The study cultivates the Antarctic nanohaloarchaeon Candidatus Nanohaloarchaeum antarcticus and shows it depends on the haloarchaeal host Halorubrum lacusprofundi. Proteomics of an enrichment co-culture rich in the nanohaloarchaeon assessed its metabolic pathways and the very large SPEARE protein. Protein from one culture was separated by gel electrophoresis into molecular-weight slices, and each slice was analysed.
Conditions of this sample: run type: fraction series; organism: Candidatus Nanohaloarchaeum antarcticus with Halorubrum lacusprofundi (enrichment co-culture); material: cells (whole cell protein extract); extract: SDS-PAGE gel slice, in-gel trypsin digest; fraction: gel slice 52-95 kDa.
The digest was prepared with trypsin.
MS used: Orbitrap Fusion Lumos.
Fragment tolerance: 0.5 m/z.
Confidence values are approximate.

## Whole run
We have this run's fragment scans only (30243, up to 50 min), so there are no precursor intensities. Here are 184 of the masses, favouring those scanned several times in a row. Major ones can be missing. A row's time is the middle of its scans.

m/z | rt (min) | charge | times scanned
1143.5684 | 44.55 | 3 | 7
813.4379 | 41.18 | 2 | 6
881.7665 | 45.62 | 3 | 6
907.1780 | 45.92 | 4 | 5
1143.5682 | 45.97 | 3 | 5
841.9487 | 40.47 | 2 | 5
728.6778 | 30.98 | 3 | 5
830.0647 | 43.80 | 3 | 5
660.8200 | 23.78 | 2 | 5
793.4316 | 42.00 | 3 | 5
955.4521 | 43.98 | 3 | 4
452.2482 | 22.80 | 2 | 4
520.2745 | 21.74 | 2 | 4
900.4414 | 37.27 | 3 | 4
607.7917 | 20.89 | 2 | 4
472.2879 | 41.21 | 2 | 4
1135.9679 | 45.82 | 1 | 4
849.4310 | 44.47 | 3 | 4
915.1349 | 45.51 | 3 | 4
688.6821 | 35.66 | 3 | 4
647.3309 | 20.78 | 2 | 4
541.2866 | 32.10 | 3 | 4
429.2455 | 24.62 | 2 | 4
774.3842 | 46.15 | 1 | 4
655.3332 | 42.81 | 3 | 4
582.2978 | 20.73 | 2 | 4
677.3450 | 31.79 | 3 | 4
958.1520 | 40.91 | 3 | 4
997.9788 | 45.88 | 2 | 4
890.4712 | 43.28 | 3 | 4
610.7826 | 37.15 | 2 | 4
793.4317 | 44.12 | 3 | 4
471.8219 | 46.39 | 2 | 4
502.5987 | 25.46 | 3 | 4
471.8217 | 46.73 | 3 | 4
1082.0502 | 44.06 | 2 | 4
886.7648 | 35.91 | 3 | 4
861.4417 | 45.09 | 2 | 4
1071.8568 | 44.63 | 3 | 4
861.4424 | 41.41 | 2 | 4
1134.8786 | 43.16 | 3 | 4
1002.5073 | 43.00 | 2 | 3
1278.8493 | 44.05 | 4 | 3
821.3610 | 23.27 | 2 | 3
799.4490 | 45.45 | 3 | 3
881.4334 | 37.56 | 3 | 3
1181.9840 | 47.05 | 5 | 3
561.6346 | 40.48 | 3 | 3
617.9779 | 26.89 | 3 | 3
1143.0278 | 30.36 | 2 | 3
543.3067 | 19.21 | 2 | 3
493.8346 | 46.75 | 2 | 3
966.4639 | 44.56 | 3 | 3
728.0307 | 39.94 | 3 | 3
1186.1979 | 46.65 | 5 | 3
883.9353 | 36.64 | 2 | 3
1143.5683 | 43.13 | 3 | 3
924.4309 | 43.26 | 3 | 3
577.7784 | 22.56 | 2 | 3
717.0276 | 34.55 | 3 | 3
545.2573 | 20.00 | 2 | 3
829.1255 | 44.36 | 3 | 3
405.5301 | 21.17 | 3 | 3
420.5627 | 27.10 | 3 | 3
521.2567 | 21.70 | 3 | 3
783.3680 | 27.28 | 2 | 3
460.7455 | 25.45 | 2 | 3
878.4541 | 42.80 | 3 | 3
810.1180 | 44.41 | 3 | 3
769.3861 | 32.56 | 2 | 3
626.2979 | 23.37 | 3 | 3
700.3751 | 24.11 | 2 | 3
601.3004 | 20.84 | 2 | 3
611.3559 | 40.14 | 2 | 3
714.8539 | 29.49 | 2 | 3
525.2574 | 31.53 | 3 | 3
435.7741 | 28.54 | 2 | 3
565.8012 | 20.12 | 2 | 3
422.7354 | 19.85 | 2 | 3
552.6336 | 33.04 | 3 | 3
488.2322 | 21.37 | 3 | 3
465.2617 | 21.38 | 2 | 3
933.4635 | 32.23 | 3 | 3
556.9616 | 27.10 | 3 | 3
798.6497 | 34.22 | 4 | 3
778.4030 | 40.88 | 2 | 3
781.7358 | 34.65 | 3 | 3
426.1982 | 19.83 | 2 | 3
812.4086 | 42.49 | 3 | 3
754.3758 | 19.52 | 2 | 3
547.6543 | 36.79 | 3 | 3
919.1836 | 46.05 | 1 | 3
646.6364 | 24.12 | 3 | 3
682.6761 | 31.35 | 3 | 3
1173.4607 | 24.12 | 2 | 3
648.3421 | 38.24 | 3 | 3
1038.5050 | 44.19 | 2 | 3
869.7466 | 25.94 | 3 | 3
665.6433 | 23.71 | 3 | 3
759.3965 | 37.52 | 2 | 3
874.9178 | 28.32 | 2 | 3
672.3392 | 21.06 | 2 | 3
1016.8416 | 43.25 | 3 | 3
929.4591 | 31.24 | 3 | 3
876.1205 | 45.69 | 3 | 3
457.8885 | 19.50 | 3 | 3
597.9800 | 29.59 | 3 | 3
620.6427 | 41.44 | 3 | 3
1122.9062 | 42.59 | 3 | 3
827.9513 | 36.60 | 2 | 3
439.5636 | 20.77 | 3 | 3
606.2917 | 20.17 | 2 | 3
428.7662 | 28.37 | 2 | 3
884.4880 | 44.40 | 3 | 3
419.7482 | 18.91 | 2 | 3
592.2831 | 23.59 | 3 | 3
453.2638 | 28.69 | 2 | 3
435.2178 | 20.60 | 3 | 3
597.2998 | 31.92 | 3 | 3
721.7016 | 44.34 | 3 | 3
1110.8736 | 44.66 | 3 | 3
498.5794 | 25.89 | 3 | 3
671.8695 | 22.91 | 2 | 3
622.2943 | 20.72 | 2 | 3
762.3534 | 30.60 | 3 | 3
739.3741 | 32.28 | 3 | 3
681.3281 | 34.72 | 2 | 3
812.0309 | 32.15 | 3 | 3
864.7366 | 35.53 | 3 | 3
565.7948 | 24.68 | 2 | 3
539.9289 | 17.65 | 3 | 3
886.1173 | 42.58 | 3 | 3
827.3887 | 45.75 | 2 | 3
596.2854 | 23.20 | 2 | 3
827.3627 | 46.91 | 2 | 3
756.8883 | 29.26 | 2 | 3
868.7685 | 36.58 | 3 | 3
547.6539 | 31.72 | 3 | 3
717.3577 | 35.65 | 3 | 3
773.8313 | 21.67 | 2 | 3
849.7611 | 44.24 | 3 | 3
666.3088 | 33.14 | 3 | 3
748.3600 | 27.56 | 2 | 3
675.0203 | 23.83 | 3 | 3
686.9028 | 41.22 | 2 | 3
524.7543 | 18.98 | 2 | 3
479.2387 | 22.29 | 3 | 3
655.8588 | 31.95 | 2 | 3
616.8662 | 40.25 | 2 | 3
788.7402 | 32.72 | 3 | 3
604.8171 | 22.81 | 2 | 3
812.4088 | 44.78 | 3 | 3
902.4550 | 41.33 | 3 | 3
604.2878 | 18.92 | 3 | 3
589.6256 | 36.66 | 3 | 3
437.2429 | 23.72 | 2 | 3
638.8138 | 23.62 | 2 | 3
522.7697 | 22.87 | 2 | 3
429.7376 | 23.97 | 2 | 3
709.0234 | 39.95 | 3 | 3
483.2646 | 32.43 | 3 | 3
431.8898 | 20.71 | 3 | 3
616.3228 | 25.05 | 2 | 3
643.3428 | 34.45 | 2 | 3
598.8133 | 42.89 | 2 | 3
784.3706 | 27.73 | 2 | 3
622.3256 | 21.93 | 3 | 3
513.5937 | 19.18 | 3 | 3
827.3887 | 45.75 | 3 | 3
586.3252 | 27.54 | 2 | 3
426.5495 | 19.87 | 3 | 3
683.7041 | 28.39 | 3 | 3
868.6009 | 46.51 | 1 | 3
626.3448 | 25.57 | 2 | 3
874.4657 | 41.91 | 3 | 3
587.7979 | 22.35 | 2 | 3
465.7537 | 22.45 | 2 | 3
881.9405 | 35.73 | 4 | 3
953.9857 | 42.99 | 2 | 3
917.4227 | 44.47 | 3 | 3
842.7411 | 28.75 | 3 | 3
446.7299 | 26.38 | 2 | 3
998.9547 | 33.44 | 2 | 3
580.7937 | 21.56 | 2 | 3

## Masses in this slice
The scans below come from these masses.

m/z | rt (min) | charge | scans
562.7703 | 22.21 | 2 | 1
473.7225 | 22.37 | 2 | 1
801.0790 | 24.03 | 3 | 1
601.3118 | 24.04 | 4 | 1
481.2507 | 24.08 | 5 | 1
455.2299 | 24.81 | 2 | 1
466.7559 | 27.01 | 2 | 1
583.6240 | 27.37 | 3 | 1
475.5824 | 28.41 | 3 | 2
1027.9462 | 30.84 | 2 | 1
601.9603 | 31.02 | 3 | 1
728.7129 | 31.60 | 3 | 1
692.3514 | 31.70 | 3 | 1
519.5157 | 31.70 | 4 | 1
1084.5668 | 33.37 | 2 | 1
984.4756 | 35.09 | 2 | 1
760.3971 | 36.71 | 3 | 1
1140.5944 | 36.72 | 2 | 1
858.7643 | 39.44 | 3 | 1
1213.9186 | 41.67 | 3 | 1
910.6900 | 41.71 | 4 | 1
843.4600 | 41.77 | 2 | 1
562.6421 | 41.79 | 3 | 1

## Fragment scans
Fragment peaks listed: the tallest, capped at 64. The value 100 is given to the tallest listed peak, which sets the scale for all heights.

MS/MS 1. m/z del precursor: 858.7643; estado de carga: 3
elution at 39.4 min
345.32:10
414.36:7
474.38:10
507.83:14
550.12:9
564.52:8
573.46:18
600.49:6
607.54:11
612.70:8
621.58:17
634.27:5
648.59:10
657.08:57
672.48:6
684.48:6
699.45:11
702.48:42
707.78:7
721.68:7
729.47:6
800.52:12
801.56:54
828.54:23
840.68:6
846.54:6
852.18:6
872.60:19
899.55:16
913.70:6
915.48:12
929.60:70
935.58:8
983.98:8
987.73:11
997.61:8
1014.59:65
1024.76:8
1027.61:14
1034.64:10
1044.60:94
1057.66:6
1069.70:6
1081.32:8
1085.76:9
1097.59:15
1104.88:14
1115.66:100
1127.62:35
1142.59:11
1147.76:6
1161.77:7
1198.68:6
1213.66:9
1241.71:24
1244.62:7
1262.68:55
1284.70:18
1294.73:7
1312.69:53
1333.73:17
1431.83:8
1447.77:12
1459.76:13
Best hit: VDTDRLQADINAFADGAVEVEGLR
Probability: 99%
Fragment annotation: 345.32 y3, 474.38 y4, 507.83 b9++, 564.52 b10++, 573.46 y5, 621.58 b11++, 657.08 b12++, 672.48 a6, 684.48 y6-H2O, 702.48 y6, 800.52 a7, 801.56 y7, 828.54 b7, 852.18 b16++, 872.60 y8, 899.55 b8, 929.60 y9, 997.61 b9-NH3, 1014.59 b9, 1027.61 y10-NH3, 1044.60 y10, 1097.59 y11-H2O, 1115.66 y11, 1127.62 b10, 1213.66 a11, 1241.71 b11, 1244.62 y12-H2O, 1262.68 y12, 1294.73 b12-H2O, 1312.69 b12, 1333.73 y13, 1447.77 y14, 1459.76 b13

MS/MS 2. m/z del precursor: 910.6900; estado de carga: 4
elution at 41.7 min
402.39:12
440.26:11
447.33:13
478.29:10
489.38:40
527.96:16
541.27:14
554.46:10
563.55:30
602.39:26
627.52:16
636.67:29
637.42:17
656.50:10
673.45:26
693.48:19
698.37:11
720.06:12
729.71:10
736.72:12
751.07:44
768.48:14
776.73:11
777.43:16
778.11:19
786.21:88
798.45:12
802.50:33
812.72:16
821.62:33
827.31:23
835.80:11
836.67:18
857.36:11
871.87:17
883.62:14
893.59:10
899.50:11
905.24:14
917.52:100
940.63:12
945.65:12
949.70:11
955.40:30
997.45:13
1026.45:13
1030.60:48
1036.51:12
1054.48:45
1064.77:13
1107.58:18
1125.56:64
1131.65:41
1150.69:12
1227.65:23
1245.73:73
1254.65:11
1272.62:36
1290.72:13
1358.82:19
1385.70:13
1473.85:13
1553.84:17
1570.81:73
Best hit: ESDSHAAEQVAFLDAVAAGEAPDINTIDEALSVQR
Probability: 99%
Fragment annotation: 402.39 y3, 478.29 b9++, 489.38 y4, 527.96 b10++, 563.55 b11++, 602.39 y5, 673.45 y6, 693.48 b13++, 698.37 b7, 751.07 b14++, 786.21 y14++ or b15++, 802.50 y7, 821.62 y15++, 827.31 b8, 899.50 y8-H2O, 917.52 y8, 955.40 b9, 1030.60 y9, 1036.51 b10-H2O, 1054.48 b10, 1107.58 b11-H2O, 1125.56 b11, 1131.65 y10, 1227.65 y11-H2O, 1245.73 y11, 1272.62 b12, 1358.82 y12, 1385.70 b13, 1473.85 y13, 1553.84 y14-NH3, 1570.81 y14

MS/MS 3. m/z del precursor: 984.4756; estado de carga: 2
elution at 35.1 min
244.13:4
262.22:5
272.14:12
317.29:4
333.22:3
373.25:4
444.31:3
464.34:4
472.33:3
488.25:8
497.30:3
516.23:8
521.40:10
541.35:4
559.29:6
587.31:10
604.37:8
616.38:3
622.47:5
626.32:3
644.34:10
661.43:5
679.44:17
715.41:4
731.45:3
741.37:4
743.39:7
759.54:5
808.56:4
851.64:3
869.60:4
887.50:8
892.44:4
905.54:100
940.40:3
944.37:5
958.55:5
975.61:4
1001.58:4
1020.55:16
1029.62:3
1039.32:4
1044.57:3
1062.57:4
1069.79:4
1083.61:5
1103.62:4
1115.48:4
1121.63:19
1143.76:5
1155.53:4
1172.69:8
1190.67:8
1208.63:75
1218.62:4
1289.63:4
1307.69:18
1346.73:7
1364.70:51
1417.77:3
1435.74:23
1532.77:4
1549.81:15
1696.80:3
Best hit: DGVFNAGVSTDPEGTGFGLK
Probability: 90%
Fragment annotation: 244.13 a3, 272.14 b3, 317.29 y3, 464.34 y4, 516.23 b5-NH3, 521.40 y5, 587.31 b6-NH3, 604.37 b6, 622.47 y6, 644.34 b7-NH3, 679.44 y7, 743.39 b8-NH3, 808.56 y8, 887.50 y9-H2O, 905.54 y9, 975.61 precursor-H2O++, 1020.55 y10, 1103.62 y11-H2O, 1121.63 y11, 1190.67 y12-H2O, 1208.63 y12, 1289.63 b13, 1307.69 y13, 1364.70 y14, 1417.77 y15-H2O, 1435.74 y15, 1532.77 y16-NH3, 1549.81 y16, 1696.80 y17

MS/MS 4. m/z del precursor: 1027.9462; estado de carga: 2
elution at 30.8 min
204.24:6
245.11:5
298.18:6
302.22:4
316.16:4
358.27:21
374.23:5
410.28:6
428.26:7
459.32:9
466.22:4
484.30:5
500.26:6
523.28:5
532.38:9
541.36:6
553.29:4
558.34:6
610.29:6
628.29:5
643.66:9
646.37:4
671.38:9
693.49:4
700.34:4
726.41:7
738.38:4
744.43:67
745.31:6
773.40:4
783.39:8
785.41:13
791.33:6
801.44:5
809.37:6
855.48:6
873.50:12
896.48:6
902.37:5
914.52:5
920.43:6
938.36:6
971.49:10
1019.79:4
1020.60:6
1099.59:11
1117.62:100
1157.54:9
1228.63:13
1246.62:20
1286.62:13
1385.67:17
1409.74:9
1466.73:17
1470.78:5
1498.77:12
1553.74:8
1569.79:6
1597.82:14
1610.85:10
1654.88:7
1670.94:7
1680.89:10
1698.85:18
Best hit: EADEGSGYEPFEPDNTIGK
Probability: 99%
Fragment annotation: 204.24 y2, 298.18 b3-H2O, 316.16 b3, 484.30 b5-H2O, 532.38 y5, 628.29 b7-H2O, 646.37 b7, 726.41 y7-H2O, 744.43 y7, 745.31 y7 iso1, 791.33 b8-H2O, 809.37 b8, 855.48 y8-H2O, 873.50 y8, 920.43 b9-H2O, 938.36 b9, 1020.60 y9, 1099.59 y10-H2O, 1117.62 y10, 1228.63 y11-H2O, 1246.62 y11, 1409.74 y12, 1466.73 y13, 1553.74 y14, 1610.85 y15

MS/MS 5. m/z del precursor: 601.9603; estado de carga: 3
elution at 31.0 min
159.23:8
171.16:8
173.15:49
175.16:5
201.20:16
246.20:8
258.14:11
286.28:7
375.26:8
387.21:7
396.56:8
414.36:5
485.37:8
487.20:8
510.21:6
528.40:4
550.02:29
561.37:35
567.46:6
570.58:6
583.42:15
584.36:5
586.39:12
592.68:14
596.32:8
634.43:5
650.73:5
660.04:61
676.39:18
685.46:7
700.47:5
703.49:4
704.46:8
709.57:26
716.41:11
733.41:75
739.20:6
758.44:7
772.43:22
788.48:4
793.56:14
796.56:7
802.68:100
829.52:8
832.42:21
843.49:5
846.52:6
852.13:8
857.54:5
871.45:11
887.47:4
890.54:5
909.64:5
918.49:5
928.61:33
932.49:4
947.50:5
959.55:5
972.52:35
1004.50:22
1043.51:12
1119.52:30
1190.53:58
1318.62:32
Best hit: TVWVKADGDVGDWEAR
Probability: 99%
Fragment annotation: 159.23 W immonium, 173.15 a2, 175.16 y1, 201.20 b2, 246.20 y2, 375.26 y3, 387.21 b3, 561.37 y4, 586.39 a5, 660.04 y12++, 676.39 y5, 685.46 b6, 700.47 y13-H2O++, 709.57 y13++, 716.41 y6-NH3, 733.41 y6, 772.43 a7, 793.56 y14-H2O++, 802.68 y14++, 829.52 a8, 832.42 y7, 852.13 y15++, 857.54 b8, 947.50 y8, 972.52 b9, 1004.50 y9, 1119.52 y10, 1190.53 y11, 1318.62 y12

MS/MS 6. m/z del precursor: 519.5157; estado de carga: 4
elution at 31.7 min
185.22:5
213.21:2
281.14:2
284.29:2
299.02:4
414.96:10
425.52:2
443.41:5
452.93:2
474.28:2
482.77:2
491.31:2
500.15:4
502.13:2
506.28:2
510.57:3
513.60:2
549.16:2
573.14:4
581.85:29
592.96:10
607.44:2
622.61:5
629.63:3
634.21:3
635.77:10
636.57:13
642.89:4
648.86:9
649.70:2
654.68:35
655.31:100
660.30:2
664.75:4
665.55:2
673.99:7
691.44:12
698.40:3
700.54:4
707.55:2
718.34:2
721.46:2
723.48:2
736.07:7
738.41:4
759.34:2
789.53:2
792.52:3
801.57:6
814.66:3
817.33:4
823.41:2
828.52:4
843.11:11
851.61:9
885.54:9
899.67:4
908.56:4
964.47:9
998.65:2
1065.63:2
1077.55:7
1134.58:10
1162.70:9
Best hit: IGEMERDVFIGHGAAMTLK
Probability: 99%
Fragment annotation: 414.96 y8++, 443.41 y9++, 592.96 y16+++, 635.77 y17+++, 648.86 y18-H2O+++, 654.68 y18+++, 691.44 y7, 698.40 b6-H2O, 721.46 b13++, 792.52 b15++, 828.52 y8, 885.54 y9, 908.56 b17++, 998.65 y10, 1077.55 b9

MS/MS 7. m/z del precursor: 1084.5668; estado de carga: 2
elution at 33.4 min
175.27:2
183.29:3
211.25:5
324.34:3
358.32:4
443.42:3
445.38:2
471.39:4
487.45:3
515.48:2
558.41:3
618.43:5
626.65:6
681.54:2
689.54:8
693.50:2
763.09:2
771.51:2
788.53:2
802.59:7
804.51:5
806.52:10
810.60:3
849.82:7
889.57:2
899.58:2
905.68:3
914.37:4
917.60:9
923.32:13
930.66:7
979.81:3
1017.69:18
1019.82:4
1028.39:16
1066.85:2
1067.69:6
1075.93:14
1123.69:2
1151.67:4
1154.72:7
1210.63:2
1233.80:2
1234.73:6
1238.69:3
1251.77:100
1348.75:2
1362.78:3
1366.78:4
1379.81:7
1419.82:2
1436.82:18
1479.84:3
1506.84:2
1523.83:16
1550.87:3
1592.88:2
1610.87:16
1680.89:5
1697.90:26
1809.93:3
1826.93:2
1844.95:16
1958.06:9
Best hit: LPIFSSSGQPHSQLAMQIAR
Probability: 99%
Fragment annotation: 175.27 y1, 183.29 a2, 211.25 b2, 324.34 b3, 443.42 a4, 471.39 b4, 487.45 y4, 558.41 b5, 618.43 y5, 626.65 y11++, 689.54 y6, 771.51 b8-H2O, 802.59 y7, 889.57 a9, 899.58 b9-H2O, 905.68 b17++, 917.60 b9, 923.32 y17++, 930.66 y8, 979.81 y18++, 1017.69 y9, 1028.39 y19++, 1075.93 precursor-H2O++, 1123.69 a11, 1151.67 b11, 1154.72 y10, 1233.80 y11-H2O, 1234.73 y11-NH3, 1238.69 b12, 1251.77 y11, 1348.75 b13-H2O, 1362.78 y12-NH3, 1366.78 b13, 1379.81 y12, 1419.82 y13-NH3, 1436.82 y13, 1479.84 b14, 1506.84 y14-NH3, 1523.83 y14, 1550.87 b15, 1592.88 y15-H2O, 1610.87 y15, 1680.89 y16-NH3, 1697.90 y16, 1809.93 b17, 1826.93 y17-H2O, 1844.95 y17, 1958.06 y18

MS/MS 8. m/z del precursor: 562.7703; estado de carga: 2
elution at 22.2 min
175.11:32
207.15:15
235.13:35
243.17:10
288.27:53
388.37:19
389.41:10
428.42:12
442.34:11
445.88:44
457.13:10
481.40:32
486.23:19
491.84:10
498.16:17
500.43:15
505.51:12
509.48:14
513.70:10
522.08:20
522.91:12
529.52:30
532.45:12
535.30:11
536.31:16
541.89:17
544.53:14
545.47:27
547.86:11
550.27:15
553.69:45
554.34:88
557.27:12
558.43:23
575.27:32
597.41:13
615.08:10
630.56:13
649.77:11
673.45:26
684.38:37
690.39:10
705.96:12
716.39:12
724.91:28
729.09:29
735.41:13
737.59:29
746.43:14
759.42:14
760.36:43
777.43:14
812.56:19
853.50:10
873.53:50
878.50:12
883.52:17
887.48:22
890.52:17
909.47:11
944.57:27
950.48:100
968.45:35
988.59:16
Best hit: YALSDERDR
Probability: 95%
Fragment annotation: 175.11 y1, 207.15 a2, 235.13 b2, 288.27 y4++, 445.88 y7++, 481.40 y8++, 550.27 b5, 553.69 precursor-H2O++, 557.27 y4-H2O, 575.27 y4, 690.39 y5, 760.36 y6-NH3, 777.43 y6, 890.52 y7, 950.48 b8

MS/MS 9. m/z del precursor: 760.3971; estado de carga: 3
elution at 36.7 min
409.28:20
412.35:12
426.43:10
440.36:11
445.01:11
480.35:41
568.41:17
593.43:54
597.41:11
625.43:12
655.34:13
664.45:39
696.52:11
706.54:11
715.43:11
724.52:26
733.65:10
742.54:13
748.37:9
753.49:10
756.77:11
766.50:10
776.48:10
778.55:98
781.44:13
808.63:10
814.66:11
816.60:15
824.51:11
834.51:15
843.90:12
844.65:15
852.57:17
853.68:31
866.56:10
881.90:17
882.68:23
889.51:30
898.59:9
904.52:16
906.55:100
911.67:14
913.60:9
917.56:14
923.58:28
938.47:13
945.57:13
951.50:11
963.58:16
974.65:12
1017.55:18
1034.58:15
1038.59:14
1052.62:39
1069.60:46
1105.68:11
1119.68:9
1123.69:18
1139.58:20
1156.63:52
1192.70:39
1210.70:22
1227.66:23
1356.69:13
Best hit: LGVGIQGVGAAEASYQNALAYAR
Probability: 99%
Fragment annotation: 409.28 y3, 412.35 a5, 440.36 b5, 480.35 y4, 568.41 b6, 593.43 y5, 625.43 b7, 664.45 y6, 696.52 a8, 724.52 b8, 742.54 b16-H2O++, 753.49 a9, 778.55 y7 or y15++, 781.44 b9, 808.63 b17++, 834.51 b10-H2O, 843.90 b18++, 852.57 b10, 889.51 y8-NH3, 906.55 y8, 923.58 b11, 1017.55 b21++, 1052.62 b12, 1069.60 y9, 1105.68 b13-H2O, 1123.69 b13, 1139.58 y10-NH3, 1156.63 y10, 1192.70 b14-H2O, 1210.70 b14, 1227.66 y11, 1356.69 y12

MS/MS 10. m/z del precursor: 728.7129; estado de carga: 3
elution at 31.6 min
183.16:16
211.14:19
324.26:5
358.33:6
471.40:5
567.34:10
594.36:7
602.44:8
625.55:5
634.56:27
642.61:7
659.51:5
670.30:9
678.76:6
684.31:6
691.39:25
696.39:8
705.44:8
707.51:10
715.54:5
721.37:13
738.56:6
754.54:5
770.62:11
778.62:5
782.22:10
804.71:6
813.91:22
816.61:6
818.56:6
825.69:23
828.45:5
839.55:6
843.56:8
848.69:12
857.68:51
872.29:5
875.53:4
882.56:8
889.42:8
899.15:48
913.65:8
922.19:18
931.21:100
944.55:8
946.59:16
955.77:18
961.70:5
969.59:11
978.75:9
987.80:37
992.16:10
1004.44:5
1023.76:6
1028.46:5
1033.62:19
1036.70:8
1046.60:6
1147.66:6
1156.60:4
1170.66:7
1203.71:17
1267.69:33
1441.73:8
Compared with scan 7, this peptide measures about 16.00 Da heavier. The peaks in common include that scan's b2, b3 and b4. Moved by the same mass, divided by the ion's charge: scan 7's b17++ to 913.65, y6 to 705.44, y7 to 818.56, y8 to 946.59, y9 to 1033.62.
Best hit: LPIFSSSGQPHSQLAM(ox)QIAR
Probability: 99%
Fragment annotation: 183.16 a2, 211.14 b2, 324.26 b3, 471.40 b4, 567.34 b11-H2O++, 625.55 y11-H2O++, 634.56 y11++, 691.39 y19+++, 705.44 y6, 770.62 y14++, 813.91 y15++, 818.56 y7, 848.69 y16-H2O++, 857.68 y16++, 913.65 b17++, 922.19 y17-H2O++, 931.21 y17++, 946.59 y8, 978.75 y18-H2O++, 987.80 y18++, 1033.62 y9, 1170.66 y10, 1267.69 y11

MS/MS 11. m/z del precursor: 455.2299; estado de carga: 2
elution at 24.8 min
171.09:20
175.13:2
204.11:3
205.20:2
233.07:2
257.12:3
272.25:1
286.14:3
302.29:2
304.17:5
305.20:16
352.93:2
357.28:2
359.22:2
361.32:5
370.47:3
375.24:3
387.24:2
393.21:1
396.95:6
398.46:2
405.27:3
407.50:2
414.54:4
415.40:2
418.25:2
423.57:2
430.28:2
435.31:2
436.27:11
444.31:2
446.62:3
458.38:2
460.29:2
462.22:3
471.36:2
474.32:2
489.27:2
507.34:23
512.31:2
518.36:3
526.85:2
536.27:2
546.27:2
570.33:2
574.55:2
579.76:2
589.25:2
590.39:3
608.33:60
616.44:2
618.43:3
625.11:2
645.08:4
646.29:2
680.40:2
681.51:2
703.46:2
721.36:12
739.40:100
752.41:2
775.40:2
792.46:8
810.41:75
Best hit: VAMTAMTGK
Probability: 99%
Fragment annotation: 171.09 b2, 204.11 y2, 305.20 y3, 375.24 a4, 436.27 y4, 507.34 y5, 590.39 y6-H2O, 608.33 y6, 721.36 y7-H2O, 739.40 y7, 792.46 y8-H2O, 810.41 y8

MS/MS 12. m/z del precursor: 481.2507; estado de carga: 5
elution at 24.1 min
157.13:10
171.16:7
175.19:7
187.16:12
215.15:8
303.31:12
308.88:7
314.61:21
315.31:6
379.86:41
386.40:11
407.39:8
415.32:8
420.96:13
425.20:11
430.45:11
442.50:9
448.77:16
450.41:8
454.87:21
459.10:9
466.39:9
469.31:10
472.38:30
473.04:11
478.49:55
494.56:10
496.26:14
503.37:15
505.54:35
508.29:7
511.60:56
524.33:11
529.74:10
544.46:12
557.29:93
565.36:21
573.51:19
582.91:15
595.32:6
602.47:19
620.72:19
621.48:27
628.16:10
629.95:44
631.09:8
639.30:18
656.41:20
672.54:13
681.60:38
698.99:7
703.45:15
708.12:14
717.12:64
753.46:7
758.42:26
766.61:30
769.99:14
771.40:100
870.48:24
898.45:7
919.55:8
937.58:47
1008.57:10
Best hit: LRDGDVDVVATDHAPHTVAEKR at M+1
Probability: 99%
Fragment annotation: 157.13 y1-H2O, 175.19 y1, 303.31 y2, 386.40 b7++, 420.96 y7++ or y11+++, 454.87 y12+++, 469.31 y8++, 478.49 y13+++, 503.37 y4, 511.60 y14+++, 557.29 b5, 573.51 y10++, 602.47 y5, 639.30 b6-NH3, 656.41 b6, 681.60 y12++, 703.45 y6, 717.12 y13++, 753.46 b7-H2O, 766.61 y14++, 771.40 b7, 870.48 b8, 919.55 y8-H2O, 937.58 y8, 1008.57 y9

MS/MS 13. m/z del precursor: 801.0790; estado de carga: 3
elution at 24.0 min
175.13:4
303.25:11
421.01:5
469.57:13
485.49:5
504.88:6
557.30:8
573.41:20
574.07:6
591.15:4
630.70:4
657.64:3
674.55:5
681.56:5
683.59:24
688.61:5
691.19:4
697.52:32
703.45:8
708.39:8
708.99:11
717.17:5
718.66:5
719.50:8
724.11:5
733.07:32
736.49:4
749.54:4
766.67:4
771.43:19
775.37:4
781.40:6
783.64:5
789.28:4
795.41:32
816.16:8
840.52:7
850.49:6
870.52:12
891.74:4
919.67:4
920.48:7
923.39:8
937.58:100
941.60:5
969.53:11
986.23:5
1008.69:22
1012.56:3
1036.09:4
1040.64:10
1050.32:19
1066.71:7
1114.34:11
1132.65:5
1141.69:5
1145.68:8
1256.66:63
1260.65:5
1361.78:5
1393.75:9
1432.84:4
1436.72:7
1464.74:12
Best hit: LRDGDVDVVATDHAPHTVAEKR
Probability: 99%
Fragment annotation: 175.13 y1, 303.25 y2, 469.57 y8++, 504.88 y9++, 557.30 b5, 573.41 y10++, 681.56 y12++, 697.52 b13++, 703.45 y6, 717.17 y13++, 733.07 b14++, 766.67 y14++, 771.43 b7, 781.40 b15++, 795.41 precursor-H2O+++, 816.16 y15++, 840.52 y7, 870.52 b8, 919.67 y8-H2O, 920.48 y8-NH3, 937.58 y8, 969.53 b9, 1008.69 y9, 1012.56 a10, 1040.64 b10, 1050.32 b20++, 1066.71 y20++, 1114.34 b21++, 1141.69 b11, 1145.68 y10, 1256.66 b12, 1260.65 y11, 1361.78 y12, 1393.75 b13, 1432.84 y13, 1464.74 b14

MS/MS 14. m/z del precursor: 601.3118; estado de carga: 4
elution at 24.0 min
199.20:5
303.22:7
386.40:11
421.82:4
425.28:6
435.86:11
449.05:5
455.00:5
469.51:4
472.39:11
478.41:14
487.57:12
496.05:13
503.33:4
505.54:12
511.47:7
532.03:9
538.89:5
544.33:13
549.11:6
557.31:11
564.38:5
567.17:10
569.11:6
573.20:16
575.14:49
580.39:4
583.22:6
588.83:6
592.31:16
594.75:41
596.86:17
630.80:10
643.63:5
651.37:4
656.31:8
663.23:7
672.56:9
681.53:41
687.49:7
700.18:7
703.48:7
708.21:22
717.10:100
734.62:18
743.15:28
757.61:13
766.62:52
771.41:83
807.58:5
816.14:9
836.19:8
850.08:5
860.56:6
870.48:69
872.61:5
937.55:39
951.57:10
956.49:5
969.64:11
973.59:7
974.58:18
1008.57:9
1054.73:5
Best hit: LRDGDVDVVATDHAPHTVAEKR at M+1
Probability: 99%
Fragment annotation: 303.22 y2, 386.40 b7++, 425.28 b4-NH3, 435.86 b8++, 469.51 y8++, 478.41 y13+++, 503.33 y4, 544.33 y15+++, 557.31 b5, 567.17 b16+++, 596.86 precursor-H2O++++, 630.80 y11++, 656.31 b6, 672.56 y12-H2O++, 681.53 y12++, 703.48 y6, 717.10 y13++, 757.61 y14-H2O++ or y21-H2O+++, 766.62 y14++, 771.41 b7, 816.14 y15++, 850.08 b16++, 870.48 b8, 937.55 y8, 951.57 b9-H2O, 969.64 b9, 1008.57 y9

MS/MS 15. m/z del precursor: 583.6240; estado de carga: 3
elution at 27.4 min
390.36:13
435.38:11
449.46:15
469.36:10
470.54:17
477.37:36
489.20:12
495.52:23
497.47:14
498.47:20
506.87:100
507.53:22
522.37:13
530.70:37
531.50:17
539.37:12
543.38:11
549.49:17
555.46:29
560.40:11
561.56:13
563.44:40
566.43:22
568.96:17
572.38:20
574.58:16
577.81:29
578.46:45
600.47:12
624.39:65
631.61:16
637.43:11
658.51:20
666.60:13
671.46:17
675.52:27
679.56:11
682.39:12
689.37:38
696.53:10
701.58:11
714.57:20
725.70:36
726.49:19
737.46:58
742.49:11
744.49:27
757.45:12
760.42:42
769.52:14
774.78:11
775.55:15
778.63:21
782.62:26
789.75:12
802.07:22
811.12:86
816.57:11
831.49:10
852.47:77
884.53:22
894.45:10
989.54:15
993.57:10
Best hit: KGLTSSDAHDLFSGTGR
Probability: 99%
Fragment annotation: 390.36 y4, 449.46 b9++, 469.36 b5-H2O, 477.37 y5, 495.52 y9++, 506.87 b10++, 530.70 y10++, 563.44 b11++, 624.39 y6, 675.52 y13++, 689.37 b7, 725.70 y14++, 737.46 y7, 760.42 b8, 782.62 y15++, 811.12 y16++, 852.47 y8, 989.54 y9

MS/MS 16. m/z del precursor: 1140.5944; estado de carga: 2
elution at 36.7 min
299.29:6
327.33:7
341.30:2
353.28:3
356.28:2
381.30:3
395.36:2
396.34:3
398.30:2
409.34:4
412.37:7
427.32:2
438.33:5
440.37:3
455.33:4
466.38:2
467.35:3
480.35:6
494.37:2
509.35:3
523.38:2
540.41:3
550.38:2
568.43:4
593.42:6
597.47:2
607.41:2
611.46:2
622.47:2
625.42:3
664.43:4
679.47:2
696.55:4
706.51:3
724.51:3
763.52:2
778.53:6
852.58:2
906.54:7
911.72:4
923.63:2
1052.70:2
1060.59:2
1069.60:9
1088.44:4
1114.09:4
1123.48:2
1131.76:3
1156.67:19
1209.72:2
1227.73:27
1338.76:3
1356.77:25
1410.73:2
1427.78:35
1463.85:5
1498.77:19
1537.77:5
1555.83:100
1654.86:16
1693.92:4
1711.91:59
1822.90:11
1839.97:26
Best hit: LGVGIQGVGAAEASYQNALAYAR at M+1
Probability: 99%
Fragment annotation: 299.29 a4, 327.33 b4, 409.34 y3, 412.37 a5, 440.37 b5, 480.35 y4, 540.41 a6, 550.38 b6-H2O, 568.43 b6, 593.42 y5, 597.47 a7, 607.41 b7-H2O, 625.42 b7, 664.43 y6, 696.55 a8, 706.51 b8-H2O, 724.51 b8, 763.52 b9-H2O, 778.53 y7, 852.58 b10, 923.63 b11, 1052.70 b12, 1069.60 y9, 1156.67 y10, 1209.72 y11-H2O, 1227.73 y11, 1338.76 y12-H2O, 1356.77 y12, 1410.73 y13-NH3, 1427.78 y13, 1498.77 y14, 1537.77 y15-H2O, 1555.83 y15, 1654.86 y16, 1693.92 y17-H2O, 1711.91 y17, 1822.90 y18-NH3, 1839.97 y18

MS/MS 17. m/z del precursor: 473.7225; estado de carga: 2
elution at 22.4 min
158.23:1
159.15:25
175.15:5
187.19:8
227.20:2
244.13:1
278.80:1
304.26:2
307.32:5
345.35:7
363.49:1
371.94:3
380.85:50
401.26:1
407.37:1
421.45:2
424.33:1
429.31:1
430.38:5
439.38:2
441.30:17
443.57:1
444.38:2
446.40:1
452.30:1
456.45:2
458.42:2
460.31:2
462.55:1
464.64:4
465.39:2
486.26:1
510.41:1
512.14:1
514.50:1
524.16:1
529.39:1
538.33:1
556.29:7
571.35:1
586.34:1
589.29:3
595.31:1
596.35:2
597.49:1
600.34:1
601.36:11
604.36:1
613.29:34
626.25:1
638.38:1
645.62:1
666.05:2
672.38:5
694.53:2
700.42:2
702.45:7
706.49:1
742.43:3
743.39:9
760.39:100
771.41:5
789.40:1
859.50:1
Best hit: SVFGDHER
Probability: 98%
Fragment annotation: 159.15 a2, 175.15 y1, 187.19 b2, 307.32 y5++, 380.85 y6++, 430.38 y7++, 441.30 y3, 556.29 y4, 596.35 y5-NH3, 613.29 y5, 742.43 y6-H2O, 743.39 y6-NH3, 760.39 y6

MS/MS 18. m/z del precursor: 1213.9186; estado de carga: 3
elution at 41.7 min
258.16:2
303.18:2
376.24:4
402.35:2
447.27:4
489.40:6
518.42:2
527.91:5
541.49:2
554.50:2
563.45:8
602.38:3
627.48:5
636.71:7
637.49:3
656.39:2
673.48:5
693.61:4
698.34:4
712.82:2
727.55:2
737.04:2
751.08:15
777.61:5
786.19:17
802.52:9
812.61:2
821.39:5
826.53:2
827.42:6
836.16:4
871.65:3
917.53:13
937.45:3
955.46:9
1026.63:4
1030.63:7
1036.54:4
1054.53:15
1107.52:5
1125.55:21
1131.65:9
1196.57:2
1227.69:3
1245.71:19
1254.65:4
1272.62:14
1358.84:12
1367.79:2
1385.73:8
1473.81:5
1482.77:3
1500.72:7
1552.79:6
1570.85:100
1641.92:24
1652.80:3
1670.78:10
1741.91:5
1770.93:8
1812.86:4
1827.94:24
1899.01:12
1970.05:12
Same neutral mass as scan 2, in a different charge state and at about the same time. Shared peaks include that scan's y7, y8, y9, y10, y11, y12, y13 and y14.
Best hit: ESDSHAAEQVAFLDAVAAGEAPDINTIDEALSVQR
Probability: 99%
Fragment annotation: 303.18 y2, 402.35 y3, 489.40 y4, 527.91 b10++, 563.45 b11++, 602.38 y5, 673.48 y6, 693.61 b13++, 698.34 b7, 751.08 b14++, 786.19 y14++, 802.52 y7, 827.42 b8, 836.16 b16++, 871.65 b17++, 917.53 y8, 937.45 b9-H2O, 955.46 b9, 1030.63 y9, 1036.54 b10-H2O, 1054.53 b10, 1107.52 b11-H2O, 1125.55 b11, 1131.65 y10, 1227.69 y11-H2O, 1245.71 y11, 1254.65 b12-H2O, 1272.62 b12, 1358.84 y12, 1367.79 b13-H2O, 1385.73 b13, 1473.81 y13, 1482.77 b14-H2O, 1500.72 b14, 1552.79 y14-H2O, 1570.85 y14, 1641.92 y15, 1652.80 b16-H2O, 1670.78 b16, 1741.91 b17, 1770.93 y16, 1812.86 b18, 1827.94 y17, 1899.01 y18, 1970.05 y19

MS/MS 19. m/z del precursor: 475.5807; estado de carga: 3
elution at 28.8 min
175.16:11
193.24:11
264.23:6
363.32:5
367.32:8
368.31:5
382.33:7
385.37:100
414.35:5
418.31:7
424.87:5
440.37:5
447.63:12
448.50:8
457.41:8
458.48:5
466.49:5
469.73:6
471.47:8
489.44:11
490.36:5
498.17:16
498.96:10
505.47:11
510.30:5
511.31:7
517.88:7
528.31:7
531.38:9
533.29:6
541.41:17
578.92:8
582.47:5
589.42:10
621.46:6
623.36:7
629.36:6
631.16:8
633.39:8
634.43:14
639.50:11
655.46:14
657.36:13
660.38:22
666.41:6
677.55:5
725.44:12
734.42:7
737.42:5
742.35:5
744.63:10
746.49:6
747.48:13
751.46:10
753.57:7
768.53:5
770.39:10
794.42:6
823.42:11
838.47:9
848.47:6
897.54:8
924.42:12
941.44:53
Best hit: FNEHELNGVPLR
Probability: 99%
Fragment annotation: 175.16 y1, 193.24 y3++, 363.32 a3, 367.32 y3-H2O, 385.37 y3, 471.47 b8++, 510.30 b4-H2O, 517.88 y9++, 528.31 b4, 541.41 y5, 582.47 y10++, 629.36 a5, 639.50 y11++, 655.46 y6, 657.36 b5, 751.46 y7-NH3, 768.53 y7, 770.39 b6, 897.54 y8, 924.42 b8-NH3, 941.44 b8

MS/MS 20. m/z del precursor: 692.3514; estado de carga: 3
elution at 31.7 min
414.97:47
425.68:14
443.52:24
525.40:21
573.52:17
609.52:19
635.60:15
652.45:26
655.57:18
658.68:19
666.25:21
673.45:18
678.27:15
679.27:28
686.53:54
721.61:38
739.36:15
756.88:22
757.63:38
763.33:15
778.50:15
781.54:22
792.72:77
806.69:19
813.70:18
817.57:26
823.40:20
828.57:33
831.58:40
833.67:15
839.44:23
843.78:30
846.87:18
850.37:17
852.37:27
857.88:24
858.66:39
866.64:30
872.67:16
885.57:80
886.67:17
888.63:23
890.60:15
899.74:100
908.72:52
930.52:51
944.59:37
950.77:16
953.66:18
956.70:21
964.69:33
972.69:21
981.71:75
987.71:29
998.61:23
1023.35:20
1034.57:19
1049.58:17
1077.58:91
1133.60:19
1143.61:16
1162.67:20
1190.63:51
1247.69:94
Same neutral mass as scan 6, at another charge and at about the same time. Shared peaks include that scan's b9, b13++, b15++, b17++, y8, y9, y9++ and y10.
Best hit: IGEMERDVFIGHGAAMTLK
Probability: 99%
Fragment annotation: 443.52 y9++, 573.52 y11++, 673.45 y7-H2O, 686.53 precursor-H2O+++, 721.61 b13++, 756.88 b14++, 792.72 b15++, 828.57 y8, 831.58 b7, 857.88 b16++, 885.57 y9, 886.67 y9 iso1, 888.63 y16++, 908.72 b17++, 930.52 b8, 981.71 y18++, 998.61 y10, 1077.58 b9, 1190.63 b10, 1247.69 b11

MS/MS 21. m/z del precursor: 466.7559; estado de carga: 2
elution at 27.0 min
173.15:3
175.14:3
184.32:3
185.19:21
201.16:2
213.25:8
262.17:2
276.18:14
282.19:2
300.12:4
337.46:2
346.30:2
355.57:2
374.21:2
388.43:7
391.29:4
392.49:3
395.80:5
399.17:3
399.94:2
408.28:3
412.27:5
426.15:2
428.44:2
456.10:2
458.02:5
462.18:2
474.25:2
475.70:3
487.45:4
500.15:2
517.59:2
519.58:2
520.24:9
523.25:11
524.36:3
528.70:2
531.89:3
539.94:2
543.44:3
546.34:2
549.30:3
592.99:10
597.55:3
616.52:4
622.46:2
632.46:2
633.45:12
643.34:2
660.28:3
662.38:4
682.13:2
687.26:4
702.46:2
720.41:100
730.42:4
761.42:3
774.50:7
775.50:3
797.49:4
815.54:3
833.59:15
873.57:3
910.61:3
Best hit: VISIEDTR
Probability: 95%
Fragment annotation: 175.14 y1, 185.19 a2, 213.25 b2, 276.18 y2, 300.12 b3, 391.29 y3, 520.24 y4, 633.45 y5, 720.41 y6, 815.54 y7-H2O, 833.59 y7

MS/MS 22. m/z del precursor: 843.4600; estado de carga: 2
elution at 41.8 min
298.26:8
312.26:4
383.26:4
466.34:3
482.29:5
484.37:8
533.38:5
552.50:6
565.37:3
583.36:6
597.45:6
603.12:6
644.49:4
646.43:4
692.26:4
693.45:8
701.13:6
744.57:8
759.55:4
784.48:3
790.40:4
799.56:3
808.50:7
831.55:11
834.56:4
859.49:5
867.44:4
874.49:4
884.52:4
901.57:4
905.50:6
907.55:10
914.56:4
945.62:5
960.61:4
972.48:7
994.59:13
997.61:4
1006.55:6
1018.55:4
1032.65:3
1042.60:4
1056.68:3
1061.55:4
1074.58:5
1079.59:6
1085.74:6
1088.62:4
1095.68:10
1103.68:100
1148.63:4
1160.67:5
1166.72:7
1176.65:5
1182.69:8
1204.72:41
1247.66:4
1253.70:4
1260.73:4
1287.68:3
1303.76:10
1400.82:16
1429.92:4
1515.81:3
Best hit: VADPVTPVVDYILER
Probability: 99%
Fragment annotation: 383.26 b4, 482.29 b5, 552.50 y9++, 565.37 b6-H2O, 583.36 b6, 693.45 y5, 701.13 y12++, 790.40 y6-H2O, 808.50 y6, 834.56 precursor-H2O++, 907.55 y7, 1006.55 y8, 1085.74 y9-H2O, 1103.68 y9, 1204.72 y10, 1303.76 y11, 1400.82 y12, 1515.81 y13

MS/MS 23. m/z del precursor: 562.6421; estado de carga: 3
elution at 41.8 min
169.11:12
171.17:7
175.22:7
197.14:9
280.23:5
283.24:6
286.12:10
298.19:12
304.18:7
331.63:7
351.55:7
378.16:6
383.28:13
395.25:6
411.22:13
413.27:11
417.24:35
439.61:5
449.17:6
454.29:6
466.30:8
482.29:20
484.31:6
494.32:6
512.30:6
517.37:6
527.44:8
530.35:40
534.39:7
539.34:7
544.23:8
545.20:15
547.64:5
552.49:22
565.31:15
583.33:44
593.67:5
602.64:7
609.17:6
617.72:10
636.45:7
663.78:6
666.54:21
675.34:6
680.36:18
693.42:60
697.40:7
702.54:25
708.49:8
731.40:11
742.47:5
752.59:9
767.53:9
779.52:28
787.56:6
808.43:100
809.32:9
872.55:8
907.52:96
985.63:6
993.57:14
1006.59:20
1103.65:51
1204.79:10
Same neutral mass as scan 22, at another charge and at about the same time. Recurring here: scan 22's b6, y5, y6, y7, y8, y9, y9++ and y10.
Best hit: VADPVTPVVDYILER
Probability: 99%
Fragment annotation: 171.17 b2, 175.22 y1, 286.12 b3, 304.18 y2, 383.28 b4, 417.24 y3, 482.29 b5, 512.30 y4-H2O, 530.35 y4, 552.49 y9++, 565.31 b6-H2O, 583.33 b6, 675.34 y5-H2O, 680.36 b7, 693.42 y5, 779.52 b8, 808.43 y6, 809.32 y6 iso1, 907.52 y7, 993.57 b10, 1006.59 y8, 1103.65 y9, 1204.79 y10

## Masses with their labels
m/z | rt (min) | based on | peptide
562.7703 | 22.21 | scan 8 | YALSDERDR
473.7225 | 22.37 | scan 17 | SVFGDHER
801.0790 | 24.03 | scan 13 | LRDGDVDVVATDHAPHTVAEKR
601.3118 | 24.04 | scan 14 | LRDGDVDVVATDHAPHTVAEKR at M+1
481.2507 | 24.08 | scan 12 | LRDGDVDVVATDHAPHTVAEKR at M+1
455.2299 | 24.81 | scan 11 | VAMTAMTGK
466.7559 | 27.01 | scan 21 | VISIEDTR
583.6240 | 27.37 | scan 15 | KGLTSSDAHDLFSGTGR
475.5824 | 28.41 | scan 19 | FNEHELNGVPLR
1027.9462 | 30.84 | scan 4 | EADEGSGYEPFEPDNTIGK
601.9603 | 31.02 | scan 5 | TVWVKADGDVGDWEAR
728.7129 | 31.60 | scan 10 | LPIFSSSGQPHSQLAM(ox)QIAR
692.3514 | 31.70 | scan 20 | IGEMERDVFIGHGAAMTLK
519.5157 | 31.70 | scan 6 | IGEMERDVFIGHGAAMTLK
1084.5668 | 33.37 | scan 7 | LPIFSSSGQPHSQLAMQIAR
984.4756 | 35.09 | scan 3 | DGVFNAGVSTDPEGTGFGLK
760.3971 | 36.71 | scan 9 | LGVGIQGVGAAEASYQNALAYAR
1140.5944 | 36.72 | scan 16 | LGVGIQGVGAAEASYQNALAYAR at M+1
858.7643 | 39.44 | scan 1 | VDTDRLQADINAFADGAVEVEGLR
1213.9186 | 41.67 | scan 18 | ESDSHAAEQVAFLDAVAAGEAPDINTIDEALSVQR
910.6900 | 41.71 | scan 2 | ESDSHAAEQVAFLDAVAAGEAPDINTIDEALSVQR
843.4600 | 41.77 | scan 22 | VADPVTPVVDYILER
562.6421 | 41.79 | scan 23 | VADPVTPVVDYILER